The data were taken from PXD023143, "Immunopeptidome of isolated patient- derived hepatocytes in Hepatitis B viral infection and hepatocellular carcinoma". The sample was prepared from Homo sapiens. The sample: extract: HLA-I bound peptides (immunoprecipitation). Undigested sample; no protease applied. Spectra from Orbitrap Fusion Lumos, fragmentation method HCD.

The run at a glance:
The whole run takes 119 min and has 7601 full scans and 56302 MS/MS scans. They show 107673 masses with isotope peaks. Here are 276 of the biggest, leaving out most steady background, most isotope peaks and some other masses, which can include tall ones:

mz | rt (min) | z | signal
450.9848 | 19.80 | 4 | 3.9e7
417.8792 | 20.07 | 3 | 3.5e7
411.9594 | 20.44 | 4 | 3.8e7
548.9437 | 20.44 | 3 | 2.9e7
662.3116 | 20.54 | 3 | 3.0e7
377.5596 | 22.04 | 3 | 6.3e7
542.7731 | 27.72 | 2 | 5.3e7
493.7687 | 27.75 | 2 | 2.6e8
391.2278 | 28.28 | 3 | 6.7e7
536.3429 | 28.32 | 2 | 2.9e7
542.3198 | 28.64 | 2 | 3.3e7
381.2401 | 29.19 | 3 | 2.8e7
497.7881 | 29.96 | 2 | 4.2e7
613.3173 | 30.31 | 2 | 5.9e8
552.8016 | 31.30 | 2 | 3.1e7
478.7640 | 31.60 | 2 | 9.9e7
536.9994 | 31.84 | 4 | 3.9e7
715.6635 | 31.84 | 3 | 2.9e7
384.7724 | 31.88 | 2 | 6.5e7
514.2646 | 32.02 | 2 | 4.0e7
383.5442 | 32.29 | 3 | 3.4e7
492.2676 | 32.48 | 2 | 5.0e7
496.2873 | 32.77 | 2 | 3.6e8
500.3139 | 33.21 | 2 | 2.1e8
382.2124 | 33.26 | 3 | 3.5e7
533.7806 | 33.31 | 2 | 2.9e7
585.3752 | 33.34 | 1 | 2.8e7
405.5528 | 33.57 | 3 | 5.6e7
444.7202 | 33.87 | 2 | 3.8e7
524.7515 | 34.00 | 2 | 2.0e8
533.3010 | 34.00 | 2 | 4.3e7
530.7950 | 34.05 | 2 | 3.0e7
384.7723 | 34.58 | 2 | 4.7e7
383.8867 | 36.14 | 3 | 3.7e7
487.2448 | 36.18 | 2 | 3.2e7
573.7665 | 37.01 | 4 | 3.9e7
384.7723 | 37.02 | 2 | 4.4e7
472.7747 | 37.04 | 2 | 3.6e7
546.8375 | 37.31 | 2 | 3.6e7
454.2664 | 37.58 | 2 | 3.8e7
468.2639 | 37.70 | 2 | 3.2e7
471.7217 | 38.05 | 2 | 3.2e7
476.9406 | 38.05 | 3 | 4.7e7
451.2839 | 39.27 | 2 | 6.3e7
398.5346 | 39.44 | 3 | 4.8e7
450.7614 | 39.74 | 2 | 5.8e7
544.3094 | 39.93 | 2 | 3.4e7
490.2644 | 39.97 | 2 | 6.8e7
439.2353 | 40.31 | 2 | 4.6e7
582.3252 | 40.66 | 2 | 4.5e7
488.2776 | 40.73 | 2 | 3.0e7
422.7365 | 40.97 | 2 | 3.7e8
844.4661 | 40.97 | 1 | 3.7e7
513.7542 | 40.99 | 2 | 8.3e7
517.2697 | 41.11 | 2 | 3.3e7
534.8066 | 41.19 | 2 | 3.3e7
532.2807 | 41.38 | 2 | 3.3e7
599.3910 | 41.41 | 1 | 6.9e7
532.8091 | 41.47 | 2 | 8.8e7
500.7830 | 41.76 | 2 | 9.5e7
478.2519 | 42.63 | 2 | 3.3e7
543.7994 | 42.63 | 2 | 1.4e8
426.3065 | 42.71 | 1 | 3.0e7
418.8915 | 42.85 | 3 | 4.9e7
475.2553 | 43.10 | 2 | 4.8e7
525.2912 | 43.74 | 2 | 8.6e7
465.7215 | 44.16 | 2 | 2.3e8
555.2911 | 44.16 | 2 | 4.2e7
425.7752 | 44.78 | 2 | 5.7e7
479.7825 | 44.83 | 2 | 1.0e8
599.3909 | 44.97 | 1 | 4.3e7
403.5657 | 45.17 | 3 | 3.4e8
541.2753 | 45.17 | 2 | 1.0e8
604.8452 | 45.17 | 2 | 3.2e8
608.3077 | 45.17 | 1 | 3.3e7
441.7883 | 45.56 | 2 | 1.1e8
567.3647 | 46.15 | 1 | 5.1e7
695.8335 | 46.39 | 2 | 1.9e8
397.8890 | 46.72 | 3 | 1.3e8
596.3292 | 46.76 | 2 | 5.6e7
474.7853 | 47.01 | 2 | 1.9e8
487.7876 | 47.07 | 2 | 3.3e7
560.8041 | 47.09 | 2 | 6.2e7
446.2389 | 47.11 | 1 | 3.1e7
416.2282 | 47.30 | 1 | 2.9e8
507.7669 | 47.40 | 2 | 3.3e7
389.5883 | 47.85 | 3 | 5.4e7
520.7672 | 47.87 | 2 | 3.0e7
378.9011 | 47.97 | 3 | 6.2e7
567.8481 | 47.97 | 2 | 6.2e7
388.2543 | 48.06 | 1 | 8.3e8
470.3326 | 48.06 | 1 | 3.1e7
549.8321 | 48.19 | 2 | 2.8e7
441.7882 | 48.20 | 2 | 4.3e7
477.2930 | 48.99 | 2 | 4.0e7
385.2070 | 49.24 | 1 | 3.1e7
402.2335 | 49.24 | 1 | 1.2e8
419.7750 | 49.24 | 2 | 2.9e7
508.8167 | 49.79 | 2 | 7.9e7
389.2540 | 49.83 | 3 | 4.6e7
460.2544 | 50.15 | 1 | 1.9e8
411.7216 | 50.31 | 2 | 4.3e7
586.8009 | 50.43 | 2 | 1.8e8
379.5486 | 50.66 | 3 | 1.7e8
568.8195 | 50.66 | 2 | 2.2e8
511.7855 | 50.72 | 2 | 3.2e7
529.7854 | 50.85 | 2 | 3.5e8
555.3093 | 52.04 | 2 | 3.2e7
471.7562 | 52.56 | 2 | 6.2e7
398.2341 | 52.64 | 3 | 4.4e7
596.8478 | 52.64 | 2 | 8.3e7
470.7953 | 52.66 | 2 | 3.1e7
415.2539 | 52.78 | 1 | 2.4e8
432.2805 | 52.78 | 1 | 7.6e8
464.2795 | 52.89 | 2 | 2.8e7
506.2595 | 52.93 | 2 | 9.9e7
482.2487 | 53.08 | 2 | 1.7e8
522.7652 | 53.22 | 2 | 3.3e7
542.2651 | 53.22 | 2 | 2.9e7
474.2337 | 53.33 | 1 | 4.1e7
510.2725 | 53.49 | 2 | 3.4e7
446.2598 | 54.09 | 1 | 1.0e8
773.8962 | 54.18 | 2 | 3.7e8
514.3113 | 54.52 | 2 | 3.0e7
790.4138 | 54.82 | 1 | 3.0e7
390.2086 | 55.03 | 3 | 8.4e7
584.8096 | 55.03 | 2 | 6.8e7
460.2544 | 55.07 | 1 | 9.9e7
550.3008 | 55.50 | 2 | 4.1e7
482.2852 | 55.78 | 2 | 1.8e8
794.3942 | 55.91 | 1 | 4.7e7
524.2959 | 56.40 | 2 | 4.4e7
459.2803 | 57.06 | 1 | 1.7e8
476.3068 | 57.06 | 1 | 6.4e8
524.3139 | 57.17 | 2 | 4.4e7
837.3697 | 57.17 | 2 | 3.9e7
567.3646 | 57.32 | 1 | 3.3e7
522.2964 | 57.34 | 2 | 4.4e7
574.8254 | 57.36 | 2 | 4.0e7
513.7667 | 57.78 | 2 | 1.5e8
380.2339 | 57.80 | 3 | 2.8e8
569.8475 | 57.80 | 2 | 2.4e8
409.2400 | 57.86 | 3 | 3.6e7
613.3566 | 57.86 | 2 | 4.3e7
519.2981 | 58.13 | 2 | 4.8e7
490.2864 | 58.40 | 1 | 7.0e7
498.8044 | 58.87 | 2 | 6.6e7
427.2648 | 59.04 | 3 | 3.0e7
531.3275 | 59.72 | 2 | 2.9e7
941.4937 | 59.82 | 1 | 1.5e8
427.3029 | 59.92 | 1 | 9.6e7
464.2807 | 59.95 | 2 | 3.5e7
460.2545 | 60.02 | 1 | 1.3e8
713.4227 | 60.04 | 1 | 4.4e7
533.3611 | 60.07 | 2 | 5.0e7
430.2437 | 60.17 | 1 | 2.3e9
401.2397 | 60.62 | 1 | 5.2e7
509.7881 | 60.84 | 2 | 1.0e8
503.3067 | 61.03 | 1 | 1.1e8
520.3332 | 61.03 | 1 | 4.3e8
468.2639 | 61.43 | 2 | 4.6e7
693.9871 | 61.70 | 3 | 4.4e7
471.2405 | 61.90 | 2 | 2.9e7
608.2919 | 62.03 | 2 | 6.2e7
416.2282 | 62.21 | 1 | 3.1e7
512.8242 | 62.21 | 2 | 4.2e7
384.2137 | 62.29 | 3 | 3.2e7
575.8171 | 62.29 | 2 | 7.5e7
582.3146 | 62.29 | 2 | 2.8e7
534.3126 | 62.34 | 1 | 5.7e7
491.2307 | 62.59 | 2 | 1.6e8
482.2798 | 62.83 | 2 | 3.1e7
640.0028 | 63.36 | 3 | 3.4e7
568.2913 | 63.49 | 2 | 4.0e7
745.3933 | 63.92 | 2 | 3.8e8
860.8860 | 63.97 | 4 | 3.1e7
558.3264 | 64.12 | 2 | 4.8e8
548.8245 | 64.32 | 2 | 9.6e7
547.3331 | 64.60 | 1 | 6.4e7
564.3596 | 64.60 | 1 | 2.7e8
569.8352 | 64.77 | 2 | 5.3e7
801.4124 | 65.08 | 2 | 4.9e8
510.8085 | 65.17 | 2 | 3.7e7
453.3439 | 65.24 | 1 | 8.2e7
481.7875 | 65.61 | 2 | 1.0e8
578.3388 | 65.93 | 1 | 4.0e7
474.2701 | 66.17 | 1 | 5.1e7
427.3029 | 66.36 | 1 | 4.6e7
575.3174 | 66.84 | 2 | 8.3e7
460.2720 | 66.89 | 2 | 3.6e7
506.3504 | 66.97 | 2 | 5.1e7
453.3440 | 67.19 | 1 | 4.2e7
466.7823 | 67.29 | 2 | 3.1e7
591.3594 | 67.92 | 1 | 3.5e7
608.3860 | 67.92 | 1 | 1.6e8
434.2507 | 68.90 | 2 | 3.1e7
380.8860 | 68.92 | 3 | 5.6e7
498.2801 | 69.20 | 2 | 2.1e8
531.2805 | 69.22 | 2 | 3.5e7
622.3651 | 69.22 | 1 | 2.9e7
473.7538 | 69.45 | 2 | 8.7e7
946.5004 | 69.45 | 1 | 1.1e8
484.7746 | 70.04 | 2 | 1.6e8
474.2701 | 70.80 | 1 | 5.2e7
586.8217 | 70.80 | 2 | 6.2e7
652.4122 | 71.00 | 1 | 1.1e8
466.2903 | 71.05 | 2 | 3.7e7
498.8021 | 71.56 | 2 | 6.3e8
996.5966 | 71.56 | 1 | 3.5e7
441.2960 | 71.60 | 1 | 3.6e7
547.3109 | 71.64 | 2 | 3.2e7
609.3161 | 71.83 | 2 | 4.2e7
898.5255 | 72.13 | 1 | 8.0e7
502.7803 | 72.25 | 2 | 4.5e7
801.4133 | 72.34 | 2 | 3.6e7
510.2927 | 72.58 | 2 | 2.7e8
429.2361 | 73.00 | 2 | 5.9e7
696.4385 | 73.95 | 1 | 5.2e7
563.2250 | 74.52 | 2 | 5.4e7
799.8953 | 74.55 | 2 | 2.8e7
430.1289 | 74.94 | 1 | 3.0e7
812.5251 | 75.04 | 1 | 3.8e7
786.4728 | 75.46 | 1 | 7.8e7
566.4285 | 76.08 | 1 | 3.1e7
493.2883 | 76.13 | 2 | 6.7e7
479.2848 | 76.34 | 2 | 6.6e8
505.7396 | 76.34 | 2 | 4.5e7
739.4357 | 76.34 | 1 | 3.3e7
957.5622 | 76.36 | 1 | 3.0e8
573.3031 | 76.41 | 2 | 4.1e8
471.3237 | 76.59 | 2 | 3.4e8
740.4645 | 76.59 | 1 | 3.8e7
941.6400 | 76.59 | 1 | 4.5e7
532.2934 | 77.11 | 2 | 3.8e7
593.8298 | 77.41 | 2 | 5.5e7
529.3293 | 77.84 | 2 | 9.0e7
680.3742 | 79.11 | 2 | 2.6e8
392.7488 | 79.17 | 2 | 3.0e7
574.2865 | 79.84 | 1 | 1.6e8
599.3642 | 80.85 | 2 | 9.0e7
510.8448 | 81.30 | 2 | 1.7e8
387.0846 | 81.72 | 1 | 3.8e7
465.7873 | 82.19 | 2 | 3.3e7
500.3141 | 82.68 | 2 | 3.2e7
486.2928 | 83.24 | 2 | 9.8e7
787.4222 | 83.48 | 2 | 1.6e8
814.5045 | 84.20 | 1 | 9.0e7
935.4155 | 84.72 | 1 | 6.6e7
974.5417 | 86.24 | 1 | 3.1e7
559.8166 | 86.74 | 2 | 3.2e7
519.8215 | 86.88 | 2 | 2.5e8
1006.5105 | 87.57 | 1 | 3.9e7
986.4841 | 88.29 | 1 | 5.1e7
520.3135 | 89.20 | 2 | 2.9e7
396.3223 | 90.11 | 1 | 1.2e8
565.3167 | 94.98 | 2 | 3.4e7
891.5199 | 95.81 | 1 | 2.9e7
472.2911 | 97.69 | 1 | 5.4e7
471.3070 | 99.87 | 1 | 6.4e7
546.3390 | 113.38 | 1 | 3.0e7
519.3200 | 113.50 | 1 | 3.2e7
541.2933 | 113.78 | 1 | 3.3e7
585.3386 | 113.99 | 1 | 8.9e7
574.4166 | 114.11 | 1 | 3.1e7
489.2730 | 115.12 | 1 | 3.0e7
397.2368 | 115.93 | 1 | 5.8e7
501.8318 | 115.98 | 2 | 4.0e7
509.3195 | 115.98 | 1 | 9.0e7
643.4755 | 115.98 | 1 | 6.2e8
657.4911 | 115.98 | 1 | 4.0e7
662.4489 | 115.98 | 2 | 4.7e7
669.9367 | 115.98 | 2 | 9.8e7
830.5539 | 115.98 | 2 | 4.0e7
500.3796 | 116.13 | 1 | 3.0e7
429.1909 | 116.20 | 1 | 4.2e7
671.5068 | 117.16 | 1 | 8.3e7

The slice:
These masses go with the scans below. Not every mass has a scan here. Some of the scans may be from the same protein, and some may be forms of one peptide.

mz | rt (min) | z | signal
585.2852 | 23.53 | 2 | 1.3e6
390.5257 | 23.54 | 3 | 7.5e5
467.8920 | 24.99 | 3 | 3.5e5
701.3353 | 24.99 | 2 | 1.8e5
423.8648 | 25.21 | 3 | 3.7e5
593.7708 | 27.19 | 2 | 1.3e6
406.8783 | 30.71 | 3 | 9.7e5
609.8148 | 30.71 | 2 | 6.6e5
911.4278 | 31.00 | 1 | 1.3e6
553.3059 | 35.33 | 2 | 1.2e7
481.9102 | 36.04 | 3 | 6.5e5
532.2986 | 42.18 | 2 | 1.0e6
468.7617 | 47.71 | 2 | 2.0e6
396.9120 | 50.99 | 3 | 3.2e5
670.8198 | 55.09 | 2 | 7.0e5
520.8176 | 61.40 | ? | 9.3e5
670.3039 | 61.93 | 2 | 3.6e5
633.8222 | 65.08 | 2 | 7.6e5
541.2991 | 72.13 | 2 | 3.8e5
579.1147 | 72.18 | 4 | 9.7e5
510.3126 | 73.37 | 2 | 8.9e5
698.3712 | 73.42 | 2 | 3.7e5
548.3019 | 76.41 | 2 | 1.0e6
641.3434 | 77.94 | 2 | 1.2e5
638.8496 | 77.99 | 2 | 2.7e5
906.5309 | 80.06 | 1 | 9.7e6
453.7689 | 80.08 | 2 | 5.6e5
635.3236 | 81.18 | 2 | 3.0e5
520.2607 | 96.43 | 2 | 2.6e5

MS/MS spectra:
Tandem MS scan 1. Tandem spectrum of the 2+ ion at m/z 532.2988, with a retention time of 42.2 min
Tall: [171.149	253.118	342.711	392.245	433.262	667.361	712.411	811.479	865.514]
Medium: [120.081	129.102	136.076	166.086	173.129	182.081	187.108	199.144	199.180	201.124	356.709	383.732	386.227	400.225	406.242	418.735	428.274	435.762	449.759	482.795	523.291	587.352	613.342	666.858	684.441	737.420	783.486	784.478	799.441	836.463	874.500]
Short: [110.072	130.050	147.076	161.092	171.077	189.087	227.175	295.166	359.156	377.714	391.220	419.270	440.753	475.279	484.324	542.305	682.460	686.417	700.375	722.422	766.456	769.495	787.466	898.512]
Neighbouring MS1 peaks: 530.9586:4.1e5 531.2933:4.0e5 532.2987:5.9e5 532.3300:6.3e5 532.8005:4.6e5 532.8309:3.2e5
Best candidate: RQKEAVVSF (confidence 0.99)
Protein: SID1 transmembrane family member 2 (SIDT2, Q8NBJ9)
Interpreted peaks: 120.081 [Imm-F] | 166.086 [y1] | 253.118 [y2] | 356.709 [b6++] | 406.242 [b7++] | 440.753 [b8-H2O++] | 449.759 [b8++] | 523.291 [precursor-H2O++] | 542.305 [b4] | 613.342 [b5] | 712.411 [b6] | 783.486 [a7] | 811.479 [b7] | 898.512 [b8]

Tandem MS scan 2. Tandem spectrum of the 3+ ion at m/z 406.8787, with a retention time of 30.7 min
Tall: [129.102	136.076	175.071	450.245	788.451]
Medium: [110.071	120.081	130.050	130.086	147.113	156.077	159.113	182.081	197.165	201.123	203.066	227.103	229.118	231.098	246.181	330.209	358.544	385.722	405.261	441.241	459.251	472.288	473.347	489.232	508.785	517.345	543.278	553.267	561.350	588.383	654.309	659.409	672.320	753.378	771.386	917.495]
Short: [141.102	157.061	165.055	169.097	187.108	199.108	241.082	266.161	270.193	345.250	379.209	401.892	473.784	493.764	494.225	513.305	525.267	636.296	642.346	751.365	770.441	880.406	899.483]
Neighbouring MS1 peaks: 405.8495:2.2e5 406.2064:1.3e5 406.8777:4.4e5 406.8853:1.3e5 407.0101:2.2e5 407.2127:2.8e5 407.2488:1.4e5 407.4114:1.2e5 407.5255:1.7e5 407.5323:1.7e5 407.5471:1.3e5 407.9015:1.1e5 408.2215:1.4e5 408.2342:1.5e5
Best candidate: DSVEEGEKVVK (confidence 0.99)
Protein: Peroxisomal multifunctional enzyme type 2 (HSD17B4, P51659)
Interpreted peaks: 129.102 [y1-H2O] | 130.086 [y1-NH3] | 147.113 [y1] | 175.071 [a2] | 203.066 [b2] | 246.181 [y2] | 330.209 [y6++] | 345.250 [y3] | 385.722 [y7-H2O++] | 450.245 [y8-H2O++] | 459.251 [y8++] | 473.347 [y4] | 508.785 [y9++] | 659.409 [y6] | 770.441 [y7-H2O] | 788.451 [y7] | 899.483 [y8-H2O] | 917.495 [y8]

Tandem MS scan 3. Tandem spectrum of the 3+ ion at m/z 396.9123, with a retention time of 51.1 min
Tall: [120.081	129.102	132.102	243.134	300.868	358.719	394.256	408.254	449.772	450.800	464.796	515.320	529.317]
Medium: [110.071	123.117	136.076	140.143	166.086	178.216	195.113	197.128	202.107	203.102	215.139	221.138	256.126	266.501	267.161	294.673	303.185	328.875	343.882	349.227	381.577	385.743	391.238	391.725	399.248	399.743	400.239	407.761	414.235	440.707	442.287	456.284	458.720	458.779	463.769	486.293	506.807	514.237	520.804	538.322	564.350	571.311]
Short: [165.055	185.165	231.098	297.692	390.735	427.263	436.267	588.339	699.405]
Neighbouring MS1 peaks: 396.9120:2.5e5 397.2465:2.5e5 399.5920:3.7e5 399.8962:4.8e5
Best candidate: RQRFKVLEL (confidence 0.99)
Protein: Protein cereblon (CRBN, Q96SW2)
Interpreted peaks: 120.081 [Imm-F] | 132.102 [y1] | 221.138 [b3++] | 243.134 [y2-H2O] | 294.673 [b4++] | 358.719 [b5++] | 391.238 [precursor-NH3+++] | 399.248 [b6-H2O++] | 399.743 [b6-NH3++] | 408.254 [b6++] | 456.284 [b7-NH3++] | 464.796 [b7++] | 520.804 [b8-NH3++] | 529.317 [b8++] | 571.311 [b4-NH3] | 588.339 [b4] | 699.405 [b5-NH3]

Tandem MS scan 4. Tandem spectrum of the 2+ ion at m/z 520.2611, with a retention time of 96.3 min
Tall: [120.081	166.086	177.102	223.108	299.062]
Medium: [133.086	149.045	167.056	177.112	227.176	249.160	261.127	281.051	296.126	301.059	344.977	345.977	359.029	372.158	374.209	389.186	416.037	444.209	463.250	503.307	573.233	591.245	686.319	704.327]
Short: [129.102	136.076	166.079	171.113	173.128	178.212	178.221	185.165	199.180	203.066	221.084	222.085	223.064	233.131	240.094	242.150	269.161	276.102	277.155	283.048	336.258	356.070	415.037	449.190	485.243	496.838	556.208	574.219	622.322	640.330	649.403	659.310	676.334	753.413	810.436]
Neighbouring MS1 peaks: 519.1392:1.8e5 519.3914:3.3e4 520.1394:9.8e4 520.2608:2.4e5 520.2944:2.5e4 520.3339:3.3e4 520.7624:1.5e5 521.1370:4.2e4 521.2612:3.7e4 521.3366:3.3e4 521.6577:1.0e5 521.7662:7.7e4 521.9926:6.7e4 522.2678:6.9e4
Best candidate: SDLQM[Oxidation]LLGF (confidence 0.99)
Protein: E3 SUMO-protein ligase PIAS4 (PIAS4, Q8N2W9)
Interpreted peaks: 120.081 [Imm-F] | 166.086 [y1] | 203.066 [b2] | 223.108 [y2] | 374.209 [int(M[Oxidation]LL)] | 389.186 [int(LQM[Oxidation])] | 444.209 [b4] | 573.233 [b5-H2O] | 574.219 [b5-NH3] | 591.245 [b5] | 640.330 [b6-CH4SO] | 676.334 [a6] | 686.319 [b6-H2O] | 704.327 [b6] | 753.413 [b7-CH4SO] | 810.436 [b8-CH4SO]

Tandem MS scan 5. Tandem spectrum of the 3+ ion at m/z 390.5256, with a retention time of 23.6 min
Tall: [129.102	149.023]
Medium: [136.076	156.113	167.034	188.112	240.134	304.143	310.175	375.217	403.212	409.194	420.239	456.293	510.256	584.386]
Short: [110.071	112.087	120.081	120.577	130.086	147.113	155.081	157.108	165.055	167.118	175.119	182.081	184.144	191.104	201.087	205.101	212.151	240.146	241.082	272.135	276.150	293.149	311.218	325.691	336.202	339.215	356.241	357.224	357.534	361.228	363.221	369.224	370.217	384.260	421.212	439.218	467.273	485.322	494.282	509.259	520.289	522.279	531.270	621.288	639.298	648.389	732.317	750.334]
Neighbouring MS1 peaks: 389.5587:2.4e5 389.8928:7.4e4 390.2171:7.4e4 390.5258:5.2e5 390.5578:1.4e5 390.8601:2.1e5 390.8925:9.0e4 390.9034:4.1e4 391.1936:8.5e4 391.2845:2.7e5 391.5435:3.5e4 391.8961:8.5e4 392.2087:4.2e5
Best candidate: RM[Oxidation]VQEAEKY (confidence 0.99)
Protein: Heat shock cognate 71 kDa protein (HSPA8, P11142) (or a close relative)
Interpreted peaks: 112.087 [Imm-R-NH3] | 136.076 [Imm-Y] | 182.081 [y1] | 240.146 [b2-CH4SO] | 276.150 [a2] | 293.149 [y2-NH3] | 304.143 [b2] | 310.175 [y2] | 339.215 [b3-CH4SO] | 375.217 [a3] | 403.212 [b3] | 421.212 [y3-H2O] | 439.218 [y3] | 467.273 [b4-CH4SO] | 510.256 [y4] | 531.270 [b4] | 621.288 [y5-H2O] | 639.298 [y5] | 750.334 [y6-NH3]

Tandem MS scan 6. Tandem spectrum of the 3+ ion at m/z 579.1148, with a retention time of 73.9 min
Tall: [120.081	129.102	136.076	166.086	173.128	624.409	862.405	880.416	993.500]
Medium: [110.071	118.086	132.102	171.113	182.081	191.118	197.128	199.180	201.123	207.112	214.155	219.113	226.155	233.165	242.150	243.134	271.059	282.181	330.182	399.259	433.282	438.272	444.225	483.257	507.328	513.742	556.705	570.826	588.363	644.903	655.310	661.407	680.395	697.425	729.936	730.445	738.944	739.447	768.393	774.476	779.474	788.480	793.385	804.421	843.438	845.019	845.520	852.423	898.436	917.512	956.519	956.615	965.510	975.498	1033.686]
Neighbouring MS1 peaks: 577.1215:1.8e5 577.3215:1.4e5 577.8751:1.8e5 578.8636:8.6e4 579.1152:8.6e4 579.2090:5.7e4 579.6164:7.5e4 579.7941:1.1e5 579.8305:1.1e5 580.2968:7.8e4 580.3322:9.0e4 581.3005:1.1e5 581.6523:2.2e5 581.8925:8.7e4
Best candidate: no confident match
Seems to contain ions of: SDLSRAYSLF (2+, m/z 579.79): 166.086 [y1] | 793.385 [b7] | 843.438 [y7] | 880.416 [b8] | 956.519 [y8] | 993.500 [b9]

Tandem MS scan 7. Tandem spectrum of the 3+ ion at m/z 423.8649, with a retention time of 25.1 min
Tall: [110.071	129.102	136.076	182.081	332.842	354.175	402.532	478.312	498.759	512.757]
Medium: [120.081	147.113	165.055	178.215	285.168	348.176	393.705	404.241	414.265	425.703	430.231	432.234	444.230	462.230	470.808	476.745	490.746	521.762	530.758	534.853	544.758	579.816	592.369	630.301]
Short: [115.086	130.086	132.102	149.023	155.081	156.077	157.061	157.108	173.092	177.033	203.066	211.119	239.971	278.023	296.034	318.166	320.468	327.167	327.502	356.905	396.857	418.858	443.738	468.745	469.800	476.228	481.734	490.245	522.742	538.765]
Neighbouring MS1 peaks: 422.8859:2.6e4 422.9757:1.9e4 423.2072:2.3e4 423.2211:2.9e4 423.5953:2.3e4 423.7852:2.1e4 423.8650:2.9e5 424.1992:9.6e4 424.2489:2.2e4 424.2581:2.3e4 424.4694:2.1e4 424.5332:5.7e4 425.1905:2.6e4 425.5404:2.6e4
Best candidate: RQFM[Oxidation]DRTHY (confidence 0.99)
Protein: Putative inactive neutral ceramidase B (ASAH2B, P0C7U1)
Interpreted peaks: 110.071 [Imm-H] | 120.081 [Imm-F] | 136.076 [Imm-Y] | 182.081 [y1] | 285.168 [b2] | 402.532 [precursor-CH4SO+++] | 404.241 [a3] | 425.703 [b6++] | 432.234 [b3] | 476.228 [b7++] | 544.758 [b8++] | 630.301 [b5-CH4SO]

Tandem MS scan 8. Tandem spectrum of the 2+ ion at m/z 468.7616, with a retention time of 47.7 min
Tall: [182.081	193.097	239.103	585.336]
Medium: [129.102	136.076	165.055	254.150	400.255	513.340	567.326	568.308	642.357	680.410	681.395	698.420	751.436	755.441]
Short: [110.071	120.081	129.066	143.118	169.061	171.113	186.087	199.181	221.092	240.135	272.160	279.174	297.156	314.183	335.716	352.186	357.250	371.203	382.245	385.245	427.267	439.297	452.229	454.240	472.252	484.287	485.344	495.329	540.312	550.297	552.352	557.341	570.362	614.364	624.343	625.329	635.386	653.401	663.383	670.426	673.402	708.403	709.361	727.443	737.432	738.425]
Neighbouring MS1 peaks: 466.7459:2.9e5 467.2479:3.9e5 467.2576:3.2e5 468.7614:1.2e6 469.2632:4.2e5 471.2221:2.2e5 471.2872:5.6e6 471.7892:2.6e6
Best candidate: GQKGTLIGY (confidence 0.99)
Protein: Proton-coupled zinc antiporter SLC30A5 (SLC30A5, Q8TAD4)
Interpreted peaks: 136.076 [Imm-Y] | 143.118 [int(IG-CO)] | 169.061 [b2-NH3] | 171.113 [int(IG)] | 182.081 [y1] | 186.087 [b2] | 221.092 [y2-H2O] | 239.103 [y2] | 254.150 [int(GTL-H2O)] | 272.160 [int(GTL)] | 297.156 [b3-NH3] | 314.183 [b3] | 352.186 [y3] | 371.203 [b4] | 385.245 [int(GTLI)] | 400.255 [int(KGTL)] | 454.240 [b5-H2O] | 472.252 [b5] | 557.341 [a6] | 567.326 [b6-H2O] | 568.308 [b6-NH3] | 585.336 [b6] | 670.426 [a7] | 680.410 [b7-H2O] | 681.395 [b7-NH3] | 698.420 [b7] | 727.443 [a8] | 737.432 [b8-H2O] | 751.436 [y7] | 755.441 [b8]

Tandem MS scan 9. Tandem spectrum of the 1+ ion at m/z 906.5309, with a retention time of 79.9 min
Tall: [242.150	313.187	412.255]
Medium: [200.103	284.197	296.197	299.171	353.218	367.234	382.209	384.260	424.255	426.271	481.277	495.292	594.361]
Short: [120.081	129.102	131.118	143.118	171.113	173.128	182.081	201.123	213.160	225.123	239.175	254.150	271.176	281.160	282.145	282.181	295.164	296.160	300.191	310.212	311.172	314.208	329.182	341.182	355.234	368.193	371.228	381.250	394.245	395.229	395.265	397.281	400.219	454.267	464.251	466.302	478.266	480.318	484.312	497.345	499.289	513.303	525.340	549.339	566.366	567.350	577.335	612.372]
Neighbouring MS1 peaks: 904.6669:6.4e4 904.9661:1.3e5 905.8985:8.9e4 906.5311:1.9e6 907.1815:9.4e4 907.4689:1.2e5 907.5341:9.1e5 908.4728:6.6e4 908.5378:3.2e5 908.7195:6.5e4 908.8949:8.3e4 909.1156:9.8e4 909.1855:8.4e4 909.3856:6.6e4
Best candidate: IQAVLSLY (confidence 0.95)
Protein: Actin, cytoplasmic 1 (ACTB, P60709) (or a close relative)
Interpreted peaks: 182.081 [y1] | 242.150 [b2] | 282.181 [int(VLS-H2O)] | 284.197 [int(AVL)] | 295.164 [y2] | 296.197 [int(LSL-H2O)] | 299.171 [int(QAV)] | 300.191 [int(VLS)] | 313.187 [b3] | 314.208 [int(LSL)] | 371.228 [int(AVLS)] | 384.260 [a4] | 394.245 [b4-H2O] | 395.229 [b4-NH3] | 412.255 [b4] | 497.345 [a5] | 525.340 [b5] | 612.372 [b6]

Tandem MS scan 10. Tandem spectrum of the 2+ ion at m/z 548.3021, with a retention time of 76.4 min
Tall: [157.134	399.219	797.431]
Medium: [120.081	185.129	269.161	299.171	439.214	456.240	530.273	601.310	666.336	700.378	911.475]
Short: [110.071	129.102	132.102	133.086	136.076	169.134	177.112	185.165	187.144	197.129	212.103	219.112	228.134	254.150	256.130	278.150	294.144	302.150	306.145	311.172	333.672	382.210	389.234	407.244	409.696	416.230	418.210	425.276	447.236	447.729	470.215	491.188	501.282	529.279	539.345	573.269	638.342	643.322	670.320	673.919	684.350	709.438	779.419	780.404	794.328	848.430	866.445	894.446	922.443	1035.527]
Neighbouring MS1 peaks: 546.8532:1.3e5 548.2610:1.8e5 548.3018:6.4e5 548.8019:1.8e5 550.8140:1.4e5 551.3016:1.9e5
Best candidate: ALNPVANFHL (confidence 0.99)
Protein: Malonyl-CoA decarboxylase, mitochondrial (MLYCD, O95822)
Interpreted peaks: 110.071 [Imm-H] | 120.081 [Imm-F] | 132.102 [y1] | 157.134 [a2] | 169.134 [int(PV-CO)] | 185.129 [b2] | 197.129 [int(PV)] | 212.103 [int(NP)] | 228.134 [int(LN)] | 269.161 [y2] | 299.171 [b3] | 311.172 [int(NPV)] | 382.210 [int(NPVA)] | 399.219 [y7++] | 416.230 [y3] | 447.729 [y8-NH3++] | 456.240 [y8++] | 470.215 [int(ANFH)] | 529.279 [int(PVANF)] | 530.273 [y4] | 601.310 [y5] | 666.336 [int(PVANFH)] | 700.378 [y6] | 780.404 [y7-NH3] | 797.431 [y7] | 894.446 [y8-NH3] | 911.475 [y8]

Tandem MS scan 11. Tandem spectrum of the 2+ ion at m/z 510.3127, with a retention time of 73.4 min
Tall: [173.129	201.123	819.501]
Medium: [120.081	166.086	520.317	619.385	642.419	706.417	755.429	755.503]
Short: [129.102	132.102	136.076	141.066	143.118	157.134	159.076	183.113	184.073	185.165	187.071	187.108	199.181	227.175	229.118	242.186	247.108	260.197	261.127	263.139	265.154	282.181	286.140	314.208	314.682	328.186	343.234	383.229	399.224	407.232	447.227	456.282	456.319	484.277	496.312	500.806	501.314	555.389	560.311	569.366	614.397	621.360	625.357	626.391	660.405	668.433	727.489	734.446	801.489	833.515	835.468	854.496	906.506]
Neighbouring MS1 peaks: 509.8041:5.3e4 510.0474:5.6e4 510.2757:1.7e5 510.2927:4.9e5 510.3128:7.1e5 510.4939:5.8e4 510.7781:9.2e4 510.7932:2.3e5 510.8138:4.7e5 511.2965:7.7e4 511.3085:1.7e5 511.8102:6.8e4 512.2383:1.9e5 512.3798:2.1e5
Best candidate: TVLSVLM[Oxidation]LK (confidence 0.99)
Protein: GDNF family receptor alpha-2 (GFRA2, O00451)
Interpreted peaks: 129.102 [y1-H2O] | 173.129 [a2] | 183.113 [b2-H2O] | 187.108 [int(SV)] | 201.123 [b2] | 242.186 [y2-H2O] | 260.197 [y2] | 261.127 [int(LM[Oxidation])] | 314.208 [b3] | 343.234 [y3-CH4SO] | 383.229 [b4-H2O] | 407.232 [y3] | 447.227 [int(SVLM[Oxidation])] | 456.319 [y4-CH4SO] | 520.317 [y4] | 555.389 [y5-CH4SO] | 619.385 [y5] | 642.419 [y6-CH4SO] | 706.417 [y6] | 755.503 [y7-CH4SO] | 801.489 [y7-H2O] | 819.501 [y7]
Further peaks fit a co-eluting peptide: ADVLKVEVF (2+, m/z 510.29): 166.086 [y1] | 187.071 [b2] | 265.154 [y2] | 286.140 [b3] | 399.224 [b4] | 621.360 [y5] | 626.391 [b6] | 734.446 [y6] | 755.429 [b7] | 833.515 [y7] | 854.496 [b8]

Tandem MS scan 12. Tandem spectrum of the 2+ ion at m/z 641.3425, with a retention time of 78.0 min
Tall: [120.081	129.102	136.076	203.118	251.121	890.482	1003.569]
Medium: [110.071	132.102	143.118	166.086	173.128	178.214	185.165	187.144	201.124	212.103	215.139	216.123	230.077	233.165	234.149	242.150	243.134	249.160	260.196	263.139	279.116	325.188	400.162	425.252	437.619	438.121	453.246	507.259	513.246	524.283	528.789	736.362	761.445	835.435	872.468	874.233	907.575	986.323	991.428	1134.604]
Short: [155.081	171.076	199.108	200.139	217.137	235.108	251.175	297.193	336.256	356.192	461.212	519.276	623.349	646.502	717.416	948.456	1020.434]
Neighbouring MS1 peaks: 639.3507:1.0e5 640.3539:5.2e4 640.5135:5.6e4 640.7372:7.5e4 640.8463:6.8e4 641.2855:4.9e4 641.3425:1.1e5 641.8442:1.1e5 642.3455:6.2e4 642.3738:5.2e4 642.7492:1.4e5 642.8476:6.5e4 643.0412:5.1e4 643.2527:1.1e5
Best candidate: FMLETVDSVKL (confidence 0.99)
Protein: Pyridoxal phosphate homeostasis protein (PLPBP, O94903)
Interpreted peaks: 120.081 [Imm-F] | 132.102 [y1] | 251.121 [a2] | 260.196 [y2] | 279.116 [b2] | 761.445 [y7] | 872.468 [y8-H2O] | 890.482 [y8] | 1003.569 [y9] | 1134.604 [y10]

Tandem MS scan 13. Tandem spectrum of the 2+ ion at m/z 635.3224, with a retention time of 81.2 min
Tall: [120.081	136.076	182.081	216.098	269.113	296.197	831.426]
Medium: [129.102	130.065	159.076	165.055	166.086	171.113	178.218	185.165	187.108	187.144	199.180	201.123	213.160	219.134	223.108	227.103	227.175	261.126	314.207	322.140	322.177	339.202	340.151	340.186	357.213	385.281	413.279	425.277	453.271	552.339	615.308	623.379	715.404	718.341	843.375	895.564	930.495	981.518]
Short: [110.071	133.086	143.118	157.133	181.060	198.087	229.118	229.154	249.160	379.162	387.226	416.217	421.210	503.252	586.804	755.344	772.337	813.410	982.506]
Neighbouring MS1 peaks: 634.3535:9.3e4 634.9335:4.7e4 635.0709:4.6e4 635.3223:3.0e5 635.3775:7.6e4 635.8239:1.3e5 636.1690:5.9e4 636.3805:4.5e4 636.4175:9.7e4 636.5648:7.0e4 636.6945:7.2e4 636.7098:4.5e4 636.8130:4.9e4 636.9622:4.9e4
Best candidate: SQYPELLVASY (confidence 0.99)
Protein: Cytoplasmic dynein 1 intermediate chain 2 (DYNC1I2, Q13409)
Interpreted peaks: 136.076 [Imm-Y] | 182.081 [y1] | 198.087 [b2-H2O] | 216.098 [b2] | 269.113 [y2] | 322.140 [y3-H2O] | 322.177 [int(PEL-H2O)] | 340.151 [y3] | 340.186 [int(PEL)] | 379.162 [b3] | 421.210 [y4-H2O] | 453.271 [int(PELL)] | 503.252 [int(YPEL)] | 552.339 [int(PELLV)] | 623.379 [int(PELLVA)] | 718.341 [b6] | 813.410 [b7-H2O] | 831.426 [b7] | 930.495 [b8]

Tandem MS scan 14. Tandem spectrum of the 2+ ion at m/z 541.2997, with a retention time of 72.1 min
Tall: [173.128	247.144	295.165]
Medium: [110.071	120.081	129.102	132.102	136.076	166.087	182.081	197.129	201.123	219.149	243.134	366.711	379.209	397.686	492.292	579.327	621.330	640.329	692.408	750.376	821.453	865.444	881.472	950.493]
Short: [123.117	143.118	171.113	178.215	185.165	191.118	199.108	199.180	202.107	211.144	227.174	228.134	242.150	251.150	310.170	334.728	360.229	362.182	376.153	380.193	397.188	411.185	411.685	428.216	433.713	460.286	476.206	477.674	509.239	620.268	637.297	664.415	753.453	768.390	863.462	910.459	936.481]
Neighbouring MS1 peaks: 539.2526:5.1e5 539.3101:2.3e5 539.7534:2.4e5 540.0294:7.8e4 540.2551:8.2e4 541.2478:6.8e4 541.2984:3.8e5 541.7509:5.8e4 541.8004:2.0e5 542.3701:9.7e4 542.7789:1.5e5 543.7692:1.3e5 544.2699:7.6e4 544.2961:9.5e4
Best candidate: SLIQHLEEI (confidence 0.99)
Protein: Probable ATP-dependent RNA helicase DDX60-like (DDX60L, Q5H9U9)
Interpreted peaks: 110.071 [Imm-H] | 132.102 [y1] | 173.128 [a2] | 199.180 [int(LI-CO)] | 201.123 [b2] | 227.174 [int(LI)] | 242.150 [int(IQ)] | 243.134 [y2-H2O] | 251.150 [int(HL)] | 362.182 [int(HLE-H2O)] | 379.209 [int(IQH)] | 380.193 [int(HLE)] | 492.292 [int(LIQH)] | 509.239 [int(HLEE)] | 579.327 [b5] | 640.329 [y5] | 664.415 [a6] | 692.408 [b6] | 750.376 [y6-H2O] | 768.390 [y6] | 821.453 [b7] | 863.462 [y7-H2O] | 881.472 [y7] | 950.493 [b8]

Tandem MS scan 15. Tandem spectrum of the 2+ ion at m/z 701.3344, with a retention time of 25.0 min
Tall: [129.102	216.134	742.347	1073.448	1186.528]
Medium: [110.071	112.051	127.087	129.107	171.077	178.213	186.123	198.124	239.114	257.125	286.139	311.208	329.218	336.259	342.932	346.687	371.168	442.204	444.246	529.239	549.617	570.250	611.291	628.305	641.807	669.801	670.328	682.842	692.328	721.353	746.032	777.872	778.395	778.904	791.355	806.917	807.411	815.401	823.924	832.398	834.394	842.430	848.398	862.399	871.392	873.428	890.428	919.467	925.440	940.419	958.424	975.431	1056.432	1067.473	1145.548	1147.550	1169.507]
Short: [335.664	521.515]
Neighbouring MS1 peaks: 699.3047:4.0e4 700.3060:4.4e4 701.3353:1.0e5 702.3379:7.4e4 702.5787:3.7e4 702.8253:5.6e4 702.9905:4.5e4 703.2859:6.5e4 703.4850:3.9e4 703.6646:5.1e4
Best candidate: SKIDSEGGVSANHT (confidence 0.99)
Protein: Peroxisomal multifunctional enzyme type 2 (HSD17B4, P51659)
Interpreted peaks: 110.071 [Imm-H] | 198.124 [b2-H2O] | 216.134 [b2] | 239.114 [y2-H2O] | 257.125 [y2] | 311.208 [b3-H2O] | 329.218 [b3] | 371.168 [y3] | 442.204 [y4] | 444.246 [b4] | 529.239 [y5] | 628.305 [y6] | 641.807 [b13++] | 692.328 [precursor-H2O++] | 742.347 [y8] | 871.392 [y9] | 873.428 [b9] | 940.419 [y10-H2O] | 958.424 [y10] | 1056.432 [y11-NH3] | 1073.448 [y11] | 1145.548 [b12] | 1169.507 [y12-NH3] | 1186.528 [y12]

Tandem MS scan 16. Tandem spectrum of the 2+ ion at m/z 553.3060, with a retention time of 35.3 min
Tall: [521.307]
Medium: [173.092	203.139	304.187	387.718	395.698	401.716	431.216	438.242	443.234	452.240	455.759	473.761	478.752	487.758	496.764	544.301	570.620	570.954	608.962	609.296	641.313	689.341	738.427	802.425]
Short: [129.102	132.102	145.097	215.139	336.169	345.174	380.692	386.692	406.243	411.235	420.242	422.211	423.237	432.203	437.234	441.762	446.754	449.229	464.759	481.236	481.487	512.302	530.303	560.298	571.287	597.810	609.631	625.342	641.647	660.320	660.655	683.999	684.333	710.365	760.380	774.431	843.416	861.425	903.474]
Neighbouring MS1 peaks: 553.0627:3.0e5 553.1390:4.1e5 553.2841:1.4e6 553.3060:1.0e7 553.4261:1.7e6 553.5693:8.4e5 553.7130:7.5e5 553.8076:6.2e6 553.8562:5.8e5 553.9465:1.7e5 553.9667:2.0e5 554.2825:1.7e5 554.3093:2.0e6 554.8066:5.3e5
Best candidate: RM[Oxidation]QKEITAL (confidence 0.99)
Protein: Actin, cytoplasmic 1 (ACTB, P60709) (or a close relative)
Interpreted peaks: 132.102 [y1] | 203.139 [y2] | 304.187 [y3] | 336.169 [b5-H2O++] | 345.174 [b5++] | 401.716 [b6++] | 432.203 [b3] | 443.234 [b7-H2O++] | 452.240 [b7++] | 478.752 [b8-H2O++] | 487.758 [b8++] | 521.307 [precursor-CH4SO++] | 544.301 [precursor-H2O++] | 560.298 [b4] | 625.342 [b5-CH4SO] | 689.341 [b5] | 738.427 [b6-CH4SO] | 774.431 [a6] | 802.425 [b6] | 903.474 [b7]

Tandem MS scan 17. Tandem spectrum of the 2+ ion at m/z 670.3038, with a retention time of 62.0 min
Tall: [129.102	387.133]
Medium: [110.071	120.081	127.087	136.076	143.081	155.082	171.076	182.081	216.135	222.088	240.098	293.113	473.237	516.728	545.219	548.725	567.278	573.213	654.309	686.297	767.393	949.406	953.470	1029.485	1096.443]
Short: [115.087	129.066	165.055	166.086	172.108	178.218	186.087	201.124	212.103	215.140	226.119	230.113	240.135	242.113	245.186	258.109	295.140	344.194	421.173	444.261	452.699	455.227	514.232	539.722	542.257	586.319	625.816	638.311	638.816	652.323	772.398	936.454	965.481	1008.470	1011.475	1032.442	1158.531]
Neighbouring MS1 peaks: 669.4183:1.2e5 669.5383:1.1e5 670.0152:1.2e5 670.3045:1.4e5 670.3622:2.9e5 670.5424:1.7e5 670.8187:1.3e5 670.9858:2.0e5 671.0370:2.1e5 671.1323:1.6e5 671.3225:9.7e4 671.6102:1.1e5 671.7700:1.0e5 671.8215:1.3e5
Best candidate: [Gln->pyro-Glu]-QQM[Oxidation]WISKQEY (confidence 0.99)
Protein: Actin, cytoplasmic 1 (ACTB, P60709) (or a close relative)
Interpreted peaks: 136.076 [Imm-Y] | 182.081 [y1] | 201.124 [int(IS)] | 212.103 [a2] | 216.135 [int(SK)] | 222.088 [b2-H2O] | 230.113 [int(QE-CO)] | 240.098 [b2] | 258.109 [int(QE)] | 293.113 [y2-H2O] | 344.194 [int(SKQ)] | 387.133 [b3] | 421.173 [y3-H2O] | 473.237 [int(SKQE)] | 545.219 [a4] | 567.278 [y4] | 573.213 [b4] | 654.309 [y5] | 686.297 [b5] | 767.393 [y6] | 936.454 [y7-NH3] | 953.470 [y7] | 965.481 [b8-CH4SO] | 1011.475 [b8-H2O] | 1029.485 [b8] | 1158.531 [b9]

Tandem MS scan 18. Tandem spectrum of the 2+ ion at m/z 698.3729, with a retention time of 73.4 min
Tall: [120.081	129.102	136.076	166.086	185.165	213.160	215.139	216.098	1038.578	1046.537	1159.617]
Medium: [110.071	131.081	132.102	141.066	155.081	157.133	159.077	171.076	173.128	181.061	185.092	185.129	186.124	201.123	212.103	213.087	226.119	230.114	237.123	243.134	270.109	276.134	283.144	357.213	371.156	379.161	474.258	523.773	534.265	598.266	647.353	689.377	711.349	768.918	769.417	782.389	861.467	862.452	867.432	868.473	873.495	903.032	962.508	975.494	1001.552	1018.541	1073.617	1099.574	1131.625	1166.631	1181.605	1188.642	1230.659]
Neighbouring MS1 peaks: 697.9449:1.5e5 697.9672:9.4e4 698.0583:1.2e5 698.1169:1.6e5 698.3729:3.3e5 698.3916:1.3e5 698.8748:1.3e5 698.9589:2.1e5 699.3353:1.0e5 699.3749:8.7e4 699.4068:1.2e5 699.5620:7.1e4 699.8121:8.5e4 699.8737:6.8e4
Best candidate: TGAGAGLGRAYALAF (confidence 0.99)
Protein: Peroxisomal multifunctional enzyme type 2 (HSD17B4, P51659)
Interpreted peaks: 120.081 [Imm-F] | 131.081 [a2] | 136.076 [Imm-Y] | 141.066 [b2-H2O] | 159.077 [b2] | 166.086 [y1] | 212.103 [b3-H2O] | 230.114 [b3] | 237.123 [y2] | 523.773 [b12++] | 868.473 [y8] | 975.494 [b11] | 1018.541 [a12] | 1038.578 [y10] | 1046.537 [b12] | 1131.625 [a13] | 1159.617 [b13] | 1166.631 [y12] | 1230.659 [b14]

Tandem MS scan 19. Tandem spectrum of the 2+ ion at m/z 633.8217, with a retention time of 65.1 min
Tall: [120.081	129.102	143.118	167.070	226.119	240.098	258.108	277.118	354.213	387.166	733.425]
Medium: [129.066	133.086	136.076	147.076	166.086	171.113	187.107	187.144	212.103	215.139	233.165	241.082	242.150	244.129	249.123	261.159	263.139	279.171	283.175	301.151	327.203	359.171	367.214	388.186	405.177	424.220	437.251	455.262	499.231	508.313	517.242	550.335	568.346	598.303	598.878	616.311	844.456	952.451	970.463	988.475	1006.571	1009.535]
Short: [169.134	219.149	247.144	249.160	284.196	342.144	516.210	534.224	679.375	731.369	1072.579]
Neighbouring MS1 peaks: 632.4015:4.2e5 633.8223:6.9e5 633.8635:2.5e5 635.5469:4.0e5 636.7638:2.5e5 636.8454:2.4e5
Best candidate: EQFEPQKTLF (confidence 0.99)
Protein: 15-hydroxyprostaglandin dehydrogenase [NAD(+)] (HPGD, P15428)
Interpreted peaks: 120.081 [Imm-F] | 166.086 [y1] | 240.098 [b2-H2O] | 241.082 [b2-NH3] | 258.108 [b2] | 261.159 [y2-H2O] | 279.171 [y2] | 354.213 [int(PQK)] | 367.214 [y6++] | 387.166 [b3-H2O] | 405.177 [b3] | 455.262 [int(PQKT)] | 508.313 [y4] | 516.210 [b4-H2O] | 534.224 [b4] | 568.346 [int(PQKTL)] | 733.425 [y6] | 844.456 [y7-H2O] | 970.463 [b8-H2O] | 988.475 [b8] | 1009.535 [y8]

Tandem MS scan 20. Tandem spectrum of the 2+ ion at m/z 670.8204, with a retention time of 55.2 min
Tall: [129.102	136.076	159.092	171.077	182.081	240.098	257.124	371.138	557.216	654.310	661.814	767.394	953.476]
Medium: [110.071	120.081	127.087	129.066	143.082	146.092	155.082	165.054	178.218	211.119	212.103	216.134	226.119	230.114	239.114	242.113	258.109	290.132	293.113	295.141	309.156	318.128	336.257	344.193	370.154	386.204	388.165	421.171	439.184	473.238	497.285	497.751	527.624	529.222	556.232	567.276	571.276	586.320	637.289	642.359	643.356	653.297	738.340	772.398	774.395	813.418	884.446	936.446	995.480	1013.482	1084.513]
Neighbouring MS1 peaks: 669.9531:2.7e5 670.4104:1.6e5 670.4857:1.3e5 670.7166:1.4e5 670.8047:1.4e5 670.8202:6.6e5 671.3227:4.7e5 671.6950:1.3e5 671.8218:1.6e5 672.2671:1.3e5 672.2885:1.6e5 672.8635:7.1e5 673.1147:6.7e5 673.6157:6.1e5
Against scan 17, the neutral mass is about 1.03 Da heavier. Recurring here: that scan's y1, y4, y5, y6 and y7. Moved by the same mass: scan 17's b3 to 388.165.
Best candidate: QQMWISKQEY (confidence 0.99)
Protein: Actin, cytoplasmic 1 (ACTB, P60709) (or a close relative)
Interpreted peaks: 136.076 [Imm-Y] | 159.092 [Imm-W] | 182.081 [y1] | 216.134 [int(SK)] | 230.114 [int(QE-CO)] | 239.114 [b2-H2O] | 240.098 [b2-NH3] | 257.124 [b2] | 258.109 [int(QE)] | 290.132 [int(MW-CO)] | 293.113 [y2-H2O] | 318.128 [int(MW)] | 344.193 [int(SKQ)] | 370.154 [b3-H2O] | 371.138 [b3-NH3] | 386.204 [int(KQE)] | 388.165 [b3] | 421.171 [y3-H2O] | 439.184 [y3] | 473.238 [int(SKQE)] | 556.232 [b4-H2O] | 557.216 [b4-NH3] | 567.276 [y4] | 571.276 [b9-H2O++] | 637.289 [y5-NH3] | 654.310 [y5] | 661.814 [precursor-H2O++] | 767.394 [y6] | 884.446 [b7-H2O] | 936.446 [y7-NH3] | 953.476 [y7] | 1013.482 [b8-NH3] | 1084.513 [y8]

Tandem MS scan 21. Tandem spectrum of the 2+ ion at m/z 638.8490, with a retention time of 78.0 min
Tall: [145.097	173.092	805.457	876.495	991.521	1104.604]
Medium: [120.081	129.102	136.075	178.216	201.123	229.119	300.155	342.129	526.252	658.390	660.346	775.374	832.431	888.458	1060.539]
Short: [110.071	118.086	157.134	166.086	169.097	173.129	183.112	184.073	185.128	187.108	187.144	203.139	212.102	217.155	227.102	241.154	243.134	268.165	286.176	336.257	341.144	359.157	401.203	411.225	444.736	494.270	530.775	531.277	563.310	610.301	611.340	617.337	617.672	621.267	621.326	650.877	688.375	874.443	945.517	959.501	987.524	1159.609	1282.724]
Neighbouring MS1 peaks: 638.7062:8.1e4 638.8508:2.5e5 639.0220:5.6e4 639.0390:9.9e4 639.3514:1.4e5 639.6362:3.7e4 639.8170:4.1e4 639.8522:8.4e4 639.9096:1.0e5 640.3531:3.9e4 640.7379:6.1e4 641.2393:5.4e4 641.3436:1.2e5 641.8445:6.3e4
Best candidate: TALDAFGRIDVV (confidence 0.99)
Protein: Peroxisomal multifunctional enzyme type 2 (HSD17B4, P51659)
Interpreted peaks: 118.086 [y1] | 120.081 [Imm-F] | 145.097 [a2] | 157.134 [int(AL-CO)] | 173.092 [b2] | 185.128 [int(AL)] | 201.123 [int(LD-CO)] | 217.155 [y2] | 229.119 [int(LD)] | 268.165 [b3-H2O] | 286.176 [b3] | 300.155 [int(ALD)] | 401.203 [b4] | 530.775 [b10++] | 658.390 [y6] | 805.457 [y7] | 832.431 [b8] | 876.495 [y8] | 945.517 [b9] | 991.521 [y9] | 1060.539 [b10] | 1104.604 [y10] | 1159.609 [b11]

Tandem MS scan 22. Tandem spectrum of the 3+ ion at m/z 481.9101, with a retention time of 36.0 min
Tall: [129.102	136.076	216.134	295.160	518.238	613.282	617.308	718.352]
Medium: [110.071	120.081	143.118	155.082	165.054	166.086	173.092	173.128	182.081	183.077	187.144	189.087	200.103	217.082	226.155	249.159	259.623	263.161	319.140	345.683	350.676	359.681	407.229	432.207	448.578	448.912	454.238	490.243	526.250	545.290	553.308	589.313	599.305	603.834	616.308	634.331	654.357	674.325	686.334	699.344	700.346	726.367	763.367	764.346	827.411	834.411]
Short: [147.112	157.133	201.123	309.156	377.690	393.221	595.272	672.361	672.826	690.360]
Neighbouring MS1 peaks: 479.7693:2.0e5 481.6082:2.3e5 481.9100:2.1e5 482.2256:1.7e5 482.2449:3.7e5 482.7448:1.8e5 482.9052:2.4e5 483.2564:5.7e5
Best candidate: VM[Oxidation]RDVTISKSEY (confidence 0.99)
Protein: Phytanoyl-CoA dioxygenase, peroxisomal (PHYH, O14832)
Interpreted peaks: 136.076 [Imm-Y] | 182.081 [y1] | 259.623 [b4++] | 309.156 [b5++] | 350.676 [b6-H2O++] | 359.681 [b6++] | 432.207 [int(SKSE)] | 454.238 [b4-CH4SO] | 490.243 [a4] | 518.238 [b4] | 526.250 [y4] | 553.308 [b5-CH4SO] | 589.313 [a5] | 595.272 [y5-H2O] | 599.305 [y10++] | 613.282 [y5] | 617.308 [b5] | 654.357 [b6-CH4SO] | 672.826 [y11++] | 690.360 [a6] | 700.346 [b6-H2O] | 718.352 [b6] | 726.367 [y6] | 827.411 [y7]

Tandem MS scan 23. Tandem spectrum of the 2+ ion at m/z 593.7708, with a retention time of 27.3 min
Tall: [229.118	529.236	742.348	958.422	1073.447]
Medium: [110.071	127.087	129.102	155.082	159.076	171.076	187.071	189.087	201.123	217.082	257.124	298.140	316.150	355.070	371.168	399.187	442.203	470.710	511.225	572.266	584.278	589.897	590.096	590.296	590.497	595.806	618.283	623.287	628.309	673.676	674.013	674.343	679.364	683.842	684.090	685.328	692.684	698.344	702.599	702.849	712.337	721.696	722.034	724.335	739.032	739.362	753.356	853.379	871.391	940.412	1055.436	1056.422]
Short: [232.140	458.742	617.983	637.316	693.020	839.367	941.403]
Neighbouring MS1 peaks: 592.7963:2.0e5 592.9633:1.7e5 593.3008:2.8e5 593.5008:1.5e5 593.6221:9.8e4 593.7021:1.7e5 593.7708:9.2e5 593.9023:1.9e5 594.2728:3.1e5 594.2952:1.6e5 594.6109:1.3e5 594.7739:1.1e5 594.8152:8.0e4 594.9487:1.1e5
Against scan 15, this peptide measures about 215.13 Da lighter. Shared peaks include that scan's y3, y4, y5, y6, y8, y9, y10 and y11. Moved by the same mass: scan 15's b4 to 229.118 (b2 here).
Best candidate: IDSEGGVSANHT (confidence 0.99)
Protein: Peroxisomal multifunctional enzyme type 2 (HSD17B4, P51659)
Interpreted peaks: 110.071 [Imm-H] | 159.076 [int(SA)] | 187.071 [int(EG)] | 189.087 [int(SE-CO)] | 201.123 [a2] | 217.082 [int(SE)] | 229.118 [b2] | 257.124 [y2] | 298.140 [b3-H2O] | 316.150 [b3] | 371.168 [y3] | 442.203 [y4] | 470.710 [y10-H2O++] | 511.225 [y5-H2O] | 529.236 [y5] | 628.309 [y6] | 685.328 [y7] | 724.335 [y8-H2O] | 742.348 [y8] | 853.379 [y9-H2O] | 871.391 [y9] | 940.412 [y10-H2O] | 941.403 [y10-NH3] | 958.422 [y10] | 1055.436 [y11-H2O] | 1056.422 [y11-NH3] | 1073.447 [y11]

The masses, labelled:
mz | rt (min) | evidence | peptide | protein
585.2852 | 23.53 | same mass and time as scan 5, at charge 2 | RM[Oxidation]VQEAEKY | HSPA8 (or a close relative)
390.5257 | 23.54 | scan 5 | RM[Oxidation]VQEAEKY | HSPA8 (or a close relative)
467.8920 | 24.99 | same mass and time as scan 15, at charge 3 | SKIDSEGGVSANHT | HSD17B4
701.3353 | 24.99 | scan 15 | SKIDSEGGVSANHT | HSD17B4
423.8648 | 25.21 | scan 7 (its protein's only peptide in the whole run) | RQFM[Oxidation]DRTHY | ASAH2B (rests on one peptide)
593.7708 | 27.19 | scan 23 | IDSEGGVSANHT | HSD17B4
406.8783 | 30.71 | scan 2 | DSVEEGEKVVK | HSD17B4
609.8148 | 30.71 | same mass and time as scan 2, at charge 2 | DSVEEGEKVVK | HSD17B4
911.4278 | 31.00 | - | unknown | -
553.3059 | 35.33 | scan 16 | RM[Oxidation]QKEITAL | ACTB (or a close relative)
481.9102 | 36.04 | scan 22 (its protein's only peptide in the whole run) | VM[Oxidation]RDVTISKSEY | PHYH (rests on one peptide)
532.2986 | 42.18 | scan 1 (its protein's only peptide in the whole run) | RQKEAVVSF | SIDT2 (rests on one peptide)
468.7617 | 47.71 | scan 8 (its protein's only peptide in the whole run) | GQKGTLIGY | SLC30A5 (rests on one peptide)
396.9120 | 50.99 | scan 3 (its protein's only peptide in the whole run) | RQRFKVLEL | CRBN (rests on one peptide)
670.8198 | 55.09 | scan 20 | QQMWISKQEY | ACTB (or a close relative)
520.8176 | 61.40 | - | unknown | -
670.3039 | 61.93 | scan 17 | [Gln->pyro-Glu]-QQM[Oxidation]WISKQEY | ACTB (or a close relative)
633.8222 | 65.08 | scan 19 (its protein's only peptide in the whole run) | EQFEPQKTLF | HPGD (rests on one peptide)
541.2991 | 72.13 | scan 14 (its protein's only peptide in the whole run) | SLIQHLEEI | DDX60L (rests on one peptide)
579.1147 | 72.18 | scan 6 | unknown | -
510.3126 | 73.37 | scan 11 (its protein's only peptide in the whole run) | TVLSVLM[Oxidation]LK | GFRA2 (rests on one peptide)
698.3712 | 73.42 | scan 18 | TGAGAGLGRAYALAF | HSD17B4
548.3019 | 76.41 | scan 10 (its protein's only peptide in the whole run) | ALNPVANFHL | MLYCD (rests on one peptide)
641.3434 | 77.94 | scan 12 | FMLETVDSVKL | PLPBP
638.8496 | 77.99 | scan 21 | TALDAFGRIDVV | HSD17B4
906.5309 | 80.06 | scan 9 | IQAVLSLY | ACTB (or a close relative)
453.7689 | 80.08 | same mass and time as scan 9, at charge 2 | IQAVLSLY | ACTB (or a close relative)
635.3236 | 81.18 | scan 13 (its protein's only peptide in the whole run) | SQYPELLVASY | DYNC1I2 (rests on one peptide)
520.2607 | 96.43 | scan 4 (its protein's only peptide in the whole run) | SDLQM[Oxidation]LLGF | PIAS4 (rests on one peptide)

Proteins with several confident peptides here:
- Scans 2, 15, 18, 21 and 23: 5 peptides of Peroxisomal multifunctional enzyme type 2 (HSD17B4, P51659). These scans cover residues 15-29, 74-96 and 300-313 of its 736 residues.
- Scans 9, 16, 17 and 20: 3 peptides of Actin, cytoplasmic 1 (ACTB, P60709). These scans cover residues 136-143, 312-320 and 353-362 of its 375 residues. Each could also come from a close relative.